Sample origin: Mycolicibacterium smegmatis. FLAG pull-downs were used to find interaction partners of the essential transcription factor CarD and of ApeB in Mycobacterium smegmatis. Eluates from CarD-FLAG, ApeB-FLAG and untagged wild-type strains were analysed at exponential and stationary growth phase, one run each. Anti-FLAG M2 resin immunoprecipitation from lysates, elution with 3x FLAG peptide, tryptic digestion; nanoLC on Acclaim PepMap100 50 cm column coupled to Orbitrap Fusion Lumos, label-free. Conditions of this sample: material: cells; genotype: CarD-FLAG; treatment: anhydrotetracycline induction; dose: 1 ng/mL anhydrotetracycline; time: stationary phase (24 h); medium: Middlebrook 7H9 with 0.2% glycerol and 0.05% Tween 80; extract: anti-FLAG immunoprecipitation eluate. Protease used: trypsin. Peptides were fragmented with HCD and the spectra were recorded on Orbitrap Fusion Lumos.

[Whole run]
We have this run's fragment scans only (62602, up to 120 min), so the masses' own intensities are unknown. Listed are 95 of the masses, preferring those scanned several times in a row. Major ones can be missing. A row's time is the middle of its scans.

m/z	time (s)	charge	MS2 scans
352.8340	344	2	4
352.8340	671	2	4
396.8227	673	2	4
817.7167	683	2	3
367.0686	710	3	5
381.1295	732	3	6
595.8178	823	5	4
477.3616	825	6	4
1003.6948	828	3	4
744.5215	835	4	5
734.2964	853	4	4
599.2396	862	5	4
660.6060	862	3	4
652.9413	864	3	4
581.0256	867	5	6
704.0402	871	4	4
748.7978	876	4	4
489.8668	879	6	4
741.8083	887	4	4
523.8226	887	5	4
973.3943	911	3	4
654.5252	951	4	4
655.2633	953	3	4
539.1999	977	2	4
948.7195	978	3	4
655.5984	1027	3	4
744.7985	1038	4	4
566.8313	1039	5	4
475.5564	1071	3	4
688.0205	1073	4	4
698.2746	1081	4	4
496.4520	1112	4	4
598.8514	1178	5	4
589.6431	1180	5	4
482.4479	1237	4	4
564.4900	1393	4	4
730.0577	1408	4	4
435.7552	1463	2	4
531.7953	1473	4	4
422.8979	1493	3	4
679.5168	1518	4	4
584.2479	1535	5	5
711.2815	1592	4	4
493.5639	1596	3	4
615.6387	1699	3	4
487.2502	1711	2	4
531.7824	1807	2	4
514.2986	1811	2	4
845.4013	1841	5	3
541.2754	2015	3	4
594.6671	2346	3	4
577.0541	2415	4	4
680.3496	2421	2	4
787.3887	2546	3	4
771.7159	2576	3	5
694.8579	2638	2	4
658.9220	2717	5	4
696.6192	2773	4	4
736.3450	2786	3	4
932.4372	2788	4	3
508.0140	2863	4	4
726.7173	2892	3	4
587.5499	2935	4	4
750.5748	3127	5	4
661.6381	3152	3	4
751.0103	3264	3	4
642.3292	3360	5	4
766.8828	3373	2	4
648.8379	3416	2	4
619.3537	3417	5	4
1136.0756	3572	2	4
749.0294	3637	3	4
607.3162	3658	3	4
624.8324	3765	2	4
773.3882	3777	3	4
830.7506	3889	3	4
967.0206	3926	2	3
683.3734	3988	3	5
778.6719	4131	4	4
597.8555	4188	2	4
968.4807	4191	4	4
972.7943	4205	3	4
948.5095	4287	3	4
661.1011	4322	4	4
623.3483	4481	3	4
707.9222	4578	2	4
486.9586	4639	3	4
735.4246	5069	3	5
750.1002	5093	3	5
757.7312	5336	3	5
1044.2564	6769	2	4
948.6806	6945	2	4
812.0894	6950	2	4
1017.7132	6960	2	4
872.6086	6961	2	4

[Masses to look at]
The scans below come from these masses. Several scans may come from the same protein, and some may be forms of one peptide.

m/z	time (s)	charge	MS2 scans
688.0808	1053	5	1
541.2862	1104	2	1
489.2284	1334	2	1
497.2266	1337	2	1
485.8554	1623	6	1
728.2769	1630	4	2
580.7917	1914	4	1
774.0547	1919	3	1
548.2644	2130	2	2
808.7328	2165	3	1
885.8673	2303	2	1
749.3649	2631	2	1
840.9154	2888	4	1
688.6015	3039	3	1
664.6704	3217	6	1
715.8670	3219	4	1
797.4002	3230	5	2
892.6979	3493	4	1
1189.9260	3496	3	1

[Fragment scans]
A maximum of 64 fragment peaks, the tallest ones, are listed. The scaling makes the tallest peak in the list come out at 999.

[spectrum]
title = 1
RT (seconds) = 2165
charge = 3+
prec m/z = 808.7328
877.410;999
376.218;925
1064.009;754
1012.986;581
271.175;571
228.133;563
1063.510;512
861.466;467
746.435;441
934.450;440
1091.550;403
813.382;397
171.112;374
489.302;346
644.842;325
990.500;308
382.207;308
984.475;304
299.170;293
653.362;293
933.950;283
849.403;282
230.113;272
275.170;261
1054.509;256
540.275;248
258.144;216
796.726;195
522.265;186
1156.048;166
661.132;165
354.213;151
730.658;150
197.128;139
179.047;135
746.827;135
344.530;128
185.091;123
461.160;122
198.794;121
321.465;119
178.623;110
Annotation: b2 = 171.112 | b3 = 228.133 | internal QT = 230.113 | y2-NH3 = 258.144 | a4 = 271.175 | y2 = 275.170 | b4 = 299.170 | y3 = 376.218 | b5-H2O = 382.207 | y4 = 489.302 | b7-H2O = 540.275 | b8-H2O = 653.362 | y7 = 746.435 | y15²⁺ = 813.382 | y8 = 861.466 | y17²⁺ = 877.410 | y18²⁺ = 933.950 | y18²⁺ M+1 = 934.450 | y19²⁺ = 984.475 | y9 = 990.500 | y20²⁺ = 1012.986 | y21-H2O²⁺ = 1054.509 | y21²⁺ = 1063.510 | y21²⁺ M+1 = 1064.009 | y10 = 1091.550 | y24²⁺ = 1156.048
Possible sequences:
1) LGGATGTLGAPTADQTEDGTVITQK, carrying a sodium ion in place of a proton (+21.982 Da) at an undetermined site | 90%

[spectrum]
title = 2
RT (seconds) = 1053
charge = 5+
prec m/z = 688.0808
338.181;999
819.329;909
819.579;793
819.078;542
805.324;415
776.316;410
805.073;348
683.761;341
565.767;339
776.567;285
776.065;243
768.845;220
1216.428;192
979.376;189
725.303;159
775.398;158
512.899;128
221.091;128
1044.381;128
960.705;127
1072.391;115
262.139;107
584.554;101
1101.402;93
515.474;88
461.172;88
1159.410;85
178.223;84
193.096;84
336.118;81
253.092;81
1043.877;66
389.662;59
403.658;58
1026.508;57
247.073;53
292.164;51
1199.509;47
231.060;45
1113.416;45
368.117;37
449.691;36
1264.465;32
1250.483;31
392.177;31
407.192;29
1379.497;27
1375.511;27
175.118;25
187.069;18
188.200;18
Annotation: y1 = 175.118 | a2 = 193.096 | b2 = 221.091 | b3 = 336.118 | y2 = 338.181 | internal HDD = 368.117 | y13³⁺ = 512.899 | y9²⁺ = 565.767 | y13²⁺ = 768.845 | b10 = 1264.465 | b11 = 1379.497
Possible sequences:
1) YGDSYEDRYDDGPHDDGPHDDRAPHTDYR | 90%

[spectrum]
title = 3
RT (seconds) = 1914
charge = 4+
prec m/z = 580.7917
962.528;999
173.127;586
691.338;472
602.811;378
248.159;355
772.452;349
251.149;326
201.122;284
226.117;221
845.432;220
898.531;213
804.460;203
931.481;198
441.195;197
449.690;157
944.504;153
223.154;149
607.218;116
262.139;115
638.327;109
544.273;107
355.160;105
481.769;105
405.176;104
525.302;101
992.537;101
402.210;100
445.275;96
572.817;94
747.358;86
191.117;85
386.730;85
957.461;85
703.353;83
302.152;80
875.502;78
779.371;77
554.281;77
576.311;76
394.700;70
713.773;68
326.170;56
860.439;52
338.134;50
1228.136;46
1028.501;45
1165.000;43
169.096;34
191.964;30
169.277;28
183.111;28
Annotation: a2 = 223.154 | y2 = 248.159 | b2 = 251.149 | internal PLD = 326.170 | internal PQE = 355.160 | y7²⁺ = 386.730 | b7²⁺ = 394.700 | y11³⁺ = 402.210 | internal PLDD = 441.195 | internal PIKAD = 525.302 | y10²⁺ = 554.281 | b5 = 576.311 | y11²⁺ = 602.811 | y12²⁺ = 638.327 | b6 = 691.338 | y7 = 772.452 | y9 = 992.537
Possible sequences:
1) HLPLDDPQEAPDGYPIKADTK | 99%

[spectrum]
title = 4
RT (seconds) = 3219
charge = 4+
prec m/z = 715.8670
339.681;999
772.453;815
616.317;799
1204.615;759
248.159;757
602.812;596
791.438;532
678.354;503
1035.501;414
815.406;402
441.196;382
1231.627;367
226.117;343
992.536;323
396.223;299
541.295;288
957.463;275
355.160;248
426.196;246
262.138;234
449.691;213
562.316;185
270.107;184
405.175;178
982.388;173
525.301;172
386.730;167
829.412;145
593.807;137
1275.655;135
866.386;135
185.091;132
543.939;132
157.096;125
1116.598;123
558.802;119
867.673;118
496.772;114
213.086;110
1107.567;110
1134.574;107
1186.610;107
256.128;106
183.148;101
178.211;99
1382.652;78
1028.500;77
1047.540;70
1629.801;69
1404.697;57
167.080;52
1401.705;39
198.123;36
Against scan 3, the neutral mass is about 540.30 Da heavier. Recurring here: scan 3's y2, y7, y7²⁺, y9 and y11²⁺. Moved by the same mass: that scan's b2 to 791.438 (b8 here), b5 to 1116.598 (b11 here), b6 to 1231.627 (b12 here).
Annotation: a2 = 157.096 | b2-H2O = 167.080 | b2 = 185.091 | internal PQ-CO = 198.123 | internal DP = 213.086 | internal PQ = 226.117 | y2 = 248.159 | b3 = 256.128 | internal PDG = 270.107 | b7²⁺ = 339.681 | internal PQE = 355.160 | y7²⁺ = 386.730 | b8²⁺ = 396.223 | internal PQEA = 426.196 | internal PLDD = 441.196 | y9²⁺ = 496.772 | internal PIKAD = 525.301 | b6 = 541.295 | y15³⁺ = 543.939 | b11²⁺ = 558.802 | y5 = 562.316 | y11-H2O²⁺ = 593.807 | y11²⁺ = 602.812 | b12²⁺ = 616.317 | b7 = 678.354 | y7 = 772.453 | b8 = 791.438 | y15²⁺ = 815.406 | y9 = 992.536 | y19²⁺ = 1035.501 | y10 = 1107.567 | b11 = 1116.598 | y11-H2O = 1186.610 | y11 = 1204.615 | b12 = 1231.627 | y12 = 1275.655 | y13 = 1404.697 | y15 = 1629.801
Possible sequences:
1) PSATALHLPLDDPQEAPDGYPIKADTK | 99%

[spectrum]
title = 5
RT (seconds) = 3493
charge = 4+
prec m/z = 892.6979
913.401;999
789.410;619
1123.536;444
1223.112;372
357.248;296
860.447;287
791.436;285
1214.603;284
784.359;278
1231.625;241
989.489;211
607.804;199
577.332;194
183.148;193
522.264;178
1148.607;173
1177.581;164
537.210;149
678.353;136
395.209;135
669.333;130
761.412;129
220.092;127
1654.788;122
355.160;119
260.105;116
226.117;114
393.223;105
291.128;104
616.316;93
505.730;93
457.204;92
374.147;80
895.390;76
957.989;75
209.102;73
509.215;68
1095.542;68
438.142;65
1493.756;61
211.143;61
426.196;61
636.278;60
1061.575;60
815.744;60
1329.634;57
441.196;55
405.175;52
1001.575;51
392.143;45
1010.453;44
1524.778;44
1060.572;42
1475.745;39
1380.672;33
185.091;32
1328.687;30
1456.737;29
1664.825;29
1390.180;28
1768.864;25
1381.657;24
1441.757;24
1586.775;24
Annotation: internal PI-CO = 183.148 | internal PS = 185.091 | b2 = 209.102 | internal PI = 211.143 | internal PQ = 226.117 | internal PQE = 355.160 | y3 = 357.248 | internal EFD = 392.143 | b4 = 393.223 | y7²⁺ = 395.209 | internal PQEA = 426.196 | internal PLDD = 441.196 | b8²⁺ = 457.204 | b9²⁺ = 505.730 | b5 = 522.264 | y5 = 577.332 | y11²⁺ = 607.804 | b6 = 669.333 | b7 = 784.359 | y7 = 789.410 | y23³⁺ = 815.744 | y8 = 860.447 | b8-H2O = 895.390 | b8 = 913.401 | y9 = 989.489 | b9 = 1010.453 | a10 = 1095.542 | b10 = 1123.536 | b22²⁺ = 1177.581 | y11 = 1214.603 | y23²⁺ = 1223.112 | y12 = 1329.634 | b26-NH3²⁺ = 1381.657 | b26²⁺ = 1390.180 | y15 = 1654.788
Possible sequences:
1) HAAIEFDEPIPSATALHLPLDDPQEAPDGYPIK | 99%
Looks chimeric with: VC(cam)NYVSWIKQTIASN, 2+, precursor 891.95. Ions: y2 = 220.092 | b2 = 260.105 | y3 = 291.128 | b3 = 374.147 | b4 = 537.210 | b5 = 636.278 | y7 = 761.412 | y9 = 1060.572

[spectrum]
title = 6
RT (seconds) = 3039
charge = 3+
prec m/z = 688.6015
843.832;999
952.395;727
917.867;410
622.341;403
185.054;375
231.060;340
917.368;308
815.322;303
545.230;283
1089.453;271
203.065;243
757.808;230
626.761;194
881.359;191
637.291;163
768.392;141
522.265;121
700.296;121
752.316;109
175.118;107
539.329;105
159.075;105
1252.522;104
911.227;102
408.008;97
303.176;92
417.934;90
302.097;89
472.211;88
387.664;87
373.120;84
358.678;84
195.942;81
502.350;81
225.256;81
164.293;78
Annotation: y1 = 175.118 | a2 = 203.065 | b2 = 231.060 | internal DDA = 302.097 | y4 = 522.265 | y9²⁺ = 545.230 | y10²⁺ = 626.761 | y5 = 637.291 | y11²⁺ = 700.296 | y6 = 752.316 | y12²⁺ = 757.808 | y13²⁺ = 815.322 | y14²⁺ = 843.832 | y7 = 881.359 | y15²⁺ = 917.368 | y15²⁺ M+1 = 917.867 | y8 = 952.395 | y9 = 1089.453 | y10 = 1252.522
Possible sequences:
1) DDFGDDFYHAEDDAFER | 99%

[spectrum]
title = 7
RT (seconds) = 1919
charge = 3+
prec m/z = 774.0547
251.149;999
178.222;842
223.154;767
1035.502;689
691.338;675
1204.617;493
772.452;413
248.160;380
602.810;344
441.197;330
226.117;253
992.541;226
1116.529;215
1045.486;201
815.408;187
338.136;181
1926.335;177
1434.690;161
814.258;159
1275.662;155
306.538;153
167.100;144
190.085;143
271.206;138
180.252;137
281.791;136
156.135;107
The same neutral mass as scan 3, at another charge and at about the same time. Shared peaks include scan 3's b2, b6, y2, y7, y9 and y11²⁺.
Annotation: a2 = 223.154 | internal PQ = 226.117 | y2 = 248.160 | b2 = 251.149 | internal PLDD = 441.197 | y11²⁺ = 602.810 | b6 = 691.338 | y7 = 772.452 | y15²⁺ = 815.408 | y9 = 992.541 | y19²⁺ = 1035.502 | b9 = 1045.486 | b10 = 1116.529 | y11 = 1204.617 | y12 = 1275.662
Possible sequences:
1) HLPLDDPQEAPDGYPIKADTK | 90%

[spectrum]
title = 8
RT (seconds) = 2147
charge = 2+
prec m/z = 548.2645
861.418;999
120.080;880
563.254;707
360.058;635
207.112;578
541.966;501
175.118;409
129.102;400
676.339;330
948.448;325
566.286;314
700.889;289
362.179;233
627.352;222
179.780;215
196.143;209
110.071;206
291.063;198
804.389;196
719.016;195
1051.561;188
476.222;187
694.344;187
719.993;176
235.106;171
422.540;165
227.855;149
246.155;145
Annotation: immonium F = 120.080 | y1 = 175.118 | a2 = 207.112 | b2 = 235.106 | y3 = 476.222 | y4 = 563.254 | y5 = 676.339 | y7 = 804.389 | y8 = 861.418 | y9 = 948.448
Possible sequences:
1) FSGGAISWDR | 99%

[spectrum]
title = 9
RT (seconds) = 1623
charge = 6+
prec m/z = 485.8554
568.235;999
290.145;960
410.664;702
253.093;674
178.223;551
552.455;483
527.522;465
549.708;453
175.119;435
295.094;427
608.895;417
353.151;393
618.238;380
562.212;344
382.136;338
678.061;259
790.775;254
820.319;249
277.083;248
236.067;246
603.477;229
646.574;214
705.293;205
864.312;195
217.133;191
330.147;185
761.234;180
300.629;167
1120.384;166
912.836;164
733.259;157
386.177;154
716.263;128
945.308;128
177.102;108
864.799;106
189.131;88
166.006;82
Annotation: y1 = 175.119 | internal DH = 253.093 | y2 = 290.145 | b6²⁺ = 353.151 | internal DHE = 382.136 | b3 = 386.177 | b7²⁺ = 410.664 | y12³⁺ = 527.522 | y8²⁺ = 549.708 | y4 = 568.235 | y14³⁺ = 608.895 | y9²⁺ = 618.238 | b6 = 705.293 | y11²⁺ = 733.259 | y12²⁺ = 790.775 | b7 = 820.319 | y13²⁺ = 864.312 | y14²⁺ = 912.836
Possible sequences:
1) NRDDGFDHEPFDDDHYDDHYDDR | 99%

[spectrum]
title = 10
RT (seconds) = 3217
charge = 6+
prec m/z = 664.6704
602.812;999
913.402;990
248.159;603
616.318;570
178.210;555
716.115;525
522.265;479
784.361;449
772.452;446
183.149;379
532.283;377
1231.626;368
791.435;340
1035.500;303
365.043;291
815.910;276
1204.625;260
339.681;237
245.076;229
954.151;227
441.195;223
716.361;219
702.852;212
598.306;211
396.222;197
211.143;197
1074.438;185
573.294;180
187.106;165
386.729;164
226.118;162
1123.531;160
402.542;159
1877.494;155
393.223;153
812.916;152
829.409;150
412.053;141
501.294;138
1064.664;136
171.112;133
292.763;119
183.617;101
Compared with scan 5, the neutral mass is about 415.22 Da heavier. Recurring here: scan 5's b4, b5, b7, b8 and b10. Moved by the same mass, divided by the ion's charge: that scan's y3 to 772.452 (y7 here), y7 to 1204.625 (y11 here), y7²⁺ to 602.812 (y11²⁺ here), y23³⁺ to 954.151 (y27³⁺ here).
Annotation: internal PI-CO = 183.149 | internal PI = 211.143 | internal PQ = 226.118 | internal DE = 245.076 | y2 = 248.159 | y7²⁺ = 386.729 | b4 = 393.223 | internal PLDD = 441.195 | b5 = 522.265 | y11²⁺ = 602.812 | y13²⁺ = 702.852 | y7 = 772.452 | b7 = 784.361 | b8 = 913.402 | y27³⁺ = 954.151 | y19²⁺ = 1035.500 | b10 = 1123.531 | y11 = 1204.625
Possible sequences:
1) HAAIEFDEPIPSATALHLPLDDPQEAPDGYPIKADTK | 90%

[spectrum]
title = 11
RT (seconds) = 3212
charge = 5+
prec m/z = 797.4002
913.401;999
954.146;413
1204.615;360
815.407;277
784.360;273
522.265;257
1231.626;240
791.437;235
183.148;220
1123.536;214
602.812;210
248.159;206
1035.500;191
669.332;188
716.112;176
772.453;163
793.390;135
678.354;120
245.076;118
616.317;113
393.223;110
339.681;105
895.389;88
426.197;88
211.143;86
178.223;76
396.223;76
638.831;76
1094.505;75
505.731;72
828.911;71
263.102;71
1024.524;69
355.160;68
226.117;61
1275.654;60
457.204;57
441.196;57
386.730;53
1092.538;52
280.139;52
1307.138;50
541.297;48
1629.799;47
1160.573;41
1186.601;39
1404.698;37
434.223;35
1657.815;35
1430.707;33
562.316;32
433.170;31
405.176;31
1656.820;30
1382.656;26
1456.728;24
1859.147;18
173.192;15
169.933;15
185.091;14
The same neutral mass as scan 10, in a different charge state and at about the same time. Shared peaks include scan 10's b10, y2, y7, y7²⁺, y11, y11²⁺, y19²⁺ and y27³⁺.
Annotation: internal PI-CO = 183.148 | internal PS = 185.091 | internal PI = 211.143 | internal PQ = 226.117 | internal DE = 245.076 | y2 = 248.159 | internal FD = 263.102 | b3 = 280.139 | internal PQE = 355.160 | y7²⁺ = 386.730 | b4 = 393.223 | internal PQEA = 426.197 | internal PDGY = 433.170 | y4 = 434.223 | internal PLDD = 441.196 | b8²⁺ = 457.204 | b9²⁺ = 505.731 | b5 = 522.265 | internal PSATAL = 541.297 | y5 = 562.316 | y11²⁺ = 602.812 | b6 = 669.332 | y7 = 772.453 | b7 = 784.360 | y15²⁺ = 815.407 | b8-H2O = 895.389 | b8 = 913.401 | y27³⁺ = 954.146 | y19²⁺ = 1035.500 | b10 = 1123.536 | y21²⁺ = 1160.573 | y11-H2O = 1186.601 | y11 = 1204.615 | y12 = 1275.654 | y13 = 1404.698 | y27²⁺ = 1430.707 | y15 = 1629.799 | y31²⁺ = 1657.815
Possible sequences:
1) HAAIEFDEPIPSATALHLPLDDPQEAPDGYPIKADTK | 99%

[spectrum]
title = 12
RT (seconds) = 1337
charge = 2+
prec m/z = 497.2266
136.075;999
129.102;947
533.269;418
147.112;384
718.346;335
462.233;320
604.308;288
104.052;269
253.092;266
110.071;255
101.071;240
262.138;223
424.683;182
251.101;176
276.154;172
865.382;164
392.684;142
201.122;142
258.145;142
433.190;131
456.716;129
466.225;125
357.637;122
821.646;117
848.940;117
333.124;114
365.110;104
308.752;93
Annotation: a2 = 101.071 | immonium M = 104.052 | y1-H2O = 129.102 | y1 = 147.112 | y2-H2O = 258.145 | y2 = 276.154 | internal AM(ox)N = 333.124 | y7-NH3²⁺ = 424.683 | y7²⁺ = 433.190 | y3 = 462.233 | y4 = 533.269 | y5 = 604.308 | y6 = 718.346 | y7 = 865.382
Possible sequences:
1) GAM(ox)NAAWEK | 99%

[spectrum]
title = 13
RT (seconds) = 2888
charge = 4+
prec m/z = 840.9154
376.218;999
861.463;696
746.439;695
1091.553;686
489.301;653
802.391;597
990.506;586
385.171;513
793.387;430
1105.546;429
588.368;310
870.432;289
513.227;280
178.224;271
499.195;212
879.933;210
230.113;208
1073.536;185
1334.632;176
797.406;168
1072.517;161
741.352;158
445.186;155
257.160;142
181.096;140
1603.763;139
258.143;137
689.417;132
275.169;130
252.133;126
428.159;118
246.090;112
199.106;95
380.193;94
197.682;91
Relative to scan 1, the neutral mass is about 936.46 Da heavier. Recurring here: scan 1's y2, y3, y4, y7, y8, y9 and y10.
Annotation: internal PT-H2O = 181.096 | internal PT = 199.106 | internal QT = 230.113 | internal MN = 246.090 | y2-H2O = 257.160 | y2-NH3 = 258.143 | y2 = 275.169 | y3 = 376.218 | internal PTAD = 385.171 | b5-NH3 = 428.159 | b5 = 445.186 | y4 = 489.301 | b6-NH3 = 499.195 | internal PTADQ = 513.227 | y5 = 588.368 | y6 = 689.417 | y7 = 746.439 | y15-H2O²⁺ = 793.387 | y15²⁺ = 802.391 | y8 = 861.463 | b19-H2O²⁺ = 870.432 | y9 = 990.506 | b10 = 1072.517 | y10-H2O = 1073.536 | y10 = 1091.553 | y12 = 1334.632 | y15 = 1603.763
Possible sequences:
1) GAMNAAWEKLGGATGTLGAPTADQTEDGTVITQK | 90%

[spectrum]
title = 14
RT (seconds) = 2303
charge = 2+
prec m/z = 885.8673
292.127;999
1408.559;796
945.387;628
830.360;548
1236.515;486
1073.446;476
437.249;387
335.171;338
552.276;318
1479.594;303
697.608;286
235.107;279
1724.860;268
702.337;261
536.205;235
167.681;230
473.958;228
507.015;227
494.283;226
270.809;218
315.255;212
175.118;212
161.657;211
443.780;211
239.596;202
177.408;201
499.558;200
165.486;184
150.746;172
Annotation: y1 = 175.118 | internal AY = 235.107 | b3 = 292.127 | y3 = 437.249 | y4 = 552.276 | y6 = 830.360 | y7 = 945.387 | y8 = 1073.446 | y9 = 1236.515 | y11 = 1408.559 | y12 = 1479.594
Possible sequences:
1) GAYAGDYQDYDDYVR | 99%

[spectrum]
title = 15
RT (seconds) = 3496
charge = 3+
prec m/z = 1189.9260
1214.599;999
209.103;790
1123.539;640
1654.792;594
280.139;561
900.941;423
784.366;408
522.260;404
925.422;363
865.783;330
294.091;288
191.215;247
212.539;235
Same neutral mass as scan 5, at another charge and at about the same time. Recurring here: that scan's b2, b5, b7, b10, y11 and y15.
Annotation: b2 = 209.103 | b3 = 280.139 | b5 = 522.260 | b7 = 784.366 | b17²⁺ = 900.941 | b10 = 1123.539 | y11 = 1214.599 | y15 = 1654.792
Possible sequences:
1) HAAIEFDEPIPSATALHLPLDDPQEAPDGYPIK | 90%

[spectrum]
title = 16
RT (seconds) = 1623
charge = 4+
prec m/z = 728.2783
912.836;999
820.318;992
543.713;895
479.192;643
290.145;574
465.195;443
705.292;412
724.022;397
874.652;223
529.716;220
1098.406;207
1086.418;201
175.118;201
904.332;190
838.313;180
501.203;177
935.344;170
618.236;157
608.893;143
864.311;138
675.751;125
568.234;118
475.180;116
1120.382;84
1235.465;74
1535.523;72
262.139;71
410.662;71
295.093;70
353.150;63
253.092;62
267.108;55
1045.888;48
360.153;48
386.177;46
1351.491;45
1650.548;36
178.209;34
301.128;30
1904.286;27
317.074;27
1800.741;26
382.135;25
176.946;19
The same neutral mass as scan 9, in a different charge state and at about the same time. Recurring here: scan 9's b7²⁺, y1, y2, y4, y9²⁺, y13²⁺, y14²⁺ and y14³⁺.
Annotation: y1 = 175.118 | internal DH = 253.092 | internal HE = 267.108 | y2 = 290.145 | internal HY = 301.128 | b6²⁺ = 353.150 | internal PFD = 360.153 | internal DHE = 382.135 | b3 = 386.177 | b7²⁺ = 410.662 | internal PFDD = 475.180 | b8²⁺ = 479.192 | b4 = 501.203 | b9²⁺ = 543.713 | y4 = 568.234 | y14³⁺ = 608.893 | y9²⁺ = 618.236 | y10²⁺ = 675.751 | b6 = 705.292 | precursor-NH3⁴⁺ = 724.022 | b7 = 820.318 | b14²⁺ = 838.313 | y13²⁺ = 864.311 | y14²⁺ = 912.836 | y7 = 935.344 | b17²⁺ = 1045.888 | b9 = 1086.418 | y8 = 1098.406 | y9 = 1235.465
Possible sequences:
1) NRDDGFDHEPFDDDHYDDHYDDR | 99%

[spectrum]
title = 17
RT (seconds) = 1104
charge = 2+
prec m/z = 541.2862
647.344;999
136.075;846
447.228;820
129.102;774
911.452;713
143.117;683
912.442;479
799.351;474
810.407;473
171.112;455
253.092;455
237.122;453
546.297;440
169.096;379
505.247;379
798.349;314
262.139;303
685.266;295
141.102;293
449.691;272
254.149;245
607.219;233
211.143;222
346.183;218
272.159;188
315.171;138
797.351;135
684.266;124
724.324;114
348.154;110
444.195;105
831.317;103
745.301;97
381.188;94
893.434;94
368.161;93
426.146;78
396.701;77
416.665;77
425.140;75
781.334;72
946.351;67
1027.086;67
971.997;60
Annotation: immonium Y = 136.075 | a2 = 143.117 | b2 = 171.112 | b3-H2O = 254.149 | b3 = 272.159 | y6-H2O²⁺ = 315.171 | y3 = 346.183 | y7-H2O²⁺ = 396.701 | y4 = 447.228 | y5 = 546.297 | y6 = 647.344 | y7 = 810.407 | y8 = 911.452
Possible sequences:
1) AVTYTVTGNR | 99%

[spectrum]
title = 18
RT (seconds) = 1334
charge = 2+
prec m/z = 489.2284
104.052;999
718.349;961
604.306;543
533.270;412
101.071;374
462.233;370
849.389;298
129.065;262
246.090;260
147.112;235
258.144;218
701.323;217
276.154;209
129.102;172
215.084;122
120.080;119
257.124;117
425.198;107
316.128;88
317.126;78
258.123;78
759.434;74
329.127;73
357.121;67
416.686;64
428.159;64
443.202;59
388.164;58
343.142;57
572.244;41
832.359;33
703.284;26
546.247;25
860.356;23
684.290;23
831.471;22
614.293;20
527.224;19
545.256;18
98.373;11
Against scan 12, this peptide measures about 16.00 Da lighter. Shared peaks include scan 12's y1, y2, y3, y4, y5 and y6. Moved by the same mass, divided by the ion's charge: scan 12's y7 to 849.389, y7²⁺ to 425.198.
Annotation: a2 = 101.071 | immonium M = 104.052 | b2 = 129.065 | y1-H2O = 129.102 | y1 = 147.112 | internal MN = 246.090 | internal NAA = 257.124 | internal AW = 258.123 | y2-H2O = 258.144 | y2 = 276.154 | internal WE = 316.128 | internal AMN = 317.126 | b4-NH3 = 357.121 | internal AMNA = 388.164 | y7-NH3²⁺ = 416.686 | y7²⁺ = 425.198 | b5-NH3 = 428.159 | internal NAAW = 443.202 | y3 = 462.233 | y4 = 533.270 | y5 = 604.306 | b7-H2O = 684.290 | y6-NH3 = 701.323 | y6 = 718.349 | y7-NH3 = 832.359 | y7 = 849.389
Possible sequences:
1) GAMNAAWEK | 99%

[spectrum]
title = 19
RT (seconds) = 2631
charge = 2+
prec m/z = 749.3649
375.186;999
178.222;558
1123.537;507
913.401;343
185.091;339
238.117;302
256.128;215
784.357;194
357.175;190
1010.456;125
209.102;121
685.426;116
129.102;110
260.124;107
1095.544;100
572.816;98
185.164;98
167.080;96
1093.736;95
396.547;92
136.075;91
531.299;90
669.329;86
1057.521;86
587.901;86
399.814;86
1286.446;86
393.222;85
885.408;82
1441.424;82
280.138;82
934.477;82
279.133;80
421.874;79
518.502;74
Relative to scan 15, the neutral mass is about 2070.04 Da lighter. Shared peaks include scan 15's b2, b3, b7 and b10.
Annotation: internal PS-H2O = 167.080 | internal PS = 185.091 | b2 = 209.102 | internal PSA-H2O = 238.117 | internal PSA = 256.128 | y3-H2O = 260.124 | b3 = 280.138 | y4-H2O = 357.175 | y4 = 375.186 | b4 = 393.222 | b6 = 669.329 | b7 = 784.357 | a8 = 885.408 | b8 = 913.401 | b9 = 1010.456 | a10 = 1095.544 | b10 = 1123.537
Possible sequences:
1) HAAIEFDEPIPSAT | 99%

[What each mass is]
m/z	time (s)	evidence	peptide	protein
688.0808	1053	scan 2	YGDSYEDRYDDGPHDDGPHDDRAPHTDYR	LGFP repeat protein (A0QVY4)
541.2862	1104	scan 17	AVTYTVTGNR	MmpS3 protein (A0QTR1)
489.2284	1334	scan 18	GAMNAAWEK	LGFP repeat protein (A0QVY4)
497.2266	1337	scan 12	GAM(ox)NAAWEK	LGFP repeat protein (A0QVY4)
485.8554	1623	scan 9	NRDDGFDHEPFDDDHYDDHYDDR	LGFP repeat protein (A0QVY4)
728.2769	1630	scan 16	NRDDGFDHEPFDDDHYDDHYDDR	LGFP repeat protein (A0QVY4)
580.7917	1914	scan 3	HLPLDDPQEAPDGYPIKADTK	LGFP repeat protein (A0QVY4)
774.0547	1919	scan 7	HLPLDDPQEAPDGYPIKADTK	LGFP repeat protein (A0QVY4)
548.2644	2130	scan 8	FSGGAISWDR	LGFP repeat protein (A0QVY4)
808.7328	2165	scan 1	LGGATGTLGAPTADQTEDGTVITQK with a sodium ion in place of a proton (+21.982 Da) (unlocalised)	LGFP repeat protein (A0QVY4)
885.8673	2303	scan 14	GAYAGDYQDYDDYVR	MmpS3 protein (A0QTR1)
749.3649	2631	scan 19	HAAIEFDEPIPSAT	LGFP repeat protein (A0QVY4)
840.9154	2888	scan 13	GAMNAAWEKLGGATGTLGAPTADQTEDGTVITQK	LGFP repeat protein (A0QVY4)
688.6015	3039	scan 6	DDFGDDFYHAEDDAFER	LGFP repeat protein (A0QVY4)
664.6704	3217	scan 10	HAAIEFDEPIPSATALHLPLDDPQEAPDGYPIKADTK	LGFP repeat protein (A0QVY4)
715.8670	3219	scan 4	PSATALHLPLDDPQEAPDGYPIKADTK	LGFP repeat protein (A0QVY4)
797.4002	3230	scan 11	HAAIEFDEPIPSATALHLPLDDPQEAPDGYPIKADTK	LGFP repeat protein (A0QVY4)
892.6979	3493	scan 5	HAAIEFDEPIPSATALHLPLDDPQEAPDGYPIK	LGFP repeat protein (A0QVY4)
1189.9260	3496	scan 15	HAAIEFDEPIPSATALHLPLDDPQEAPDGYPIK	LGFP repeat protein (A0QVY4)

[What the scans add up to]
- Scans 1, 2, 3, 4, 5, 6, 7, 8, 9, 10, 11, 12, 13, 15, 16, 18 and 19: 12 peptides of LGFP repeat protein (MSMEG_2739, A0QVY4). These scans cover residues 335-378, 455-477, 482-510, 601-617 and 739-775 of its 811 residues.
- Scans 14 and 17: 2 peptides of MmpS3 protein (MSMEG_1932, A0QTR1). These scans cover residues 41-55 and 188-197 of its 274 residues.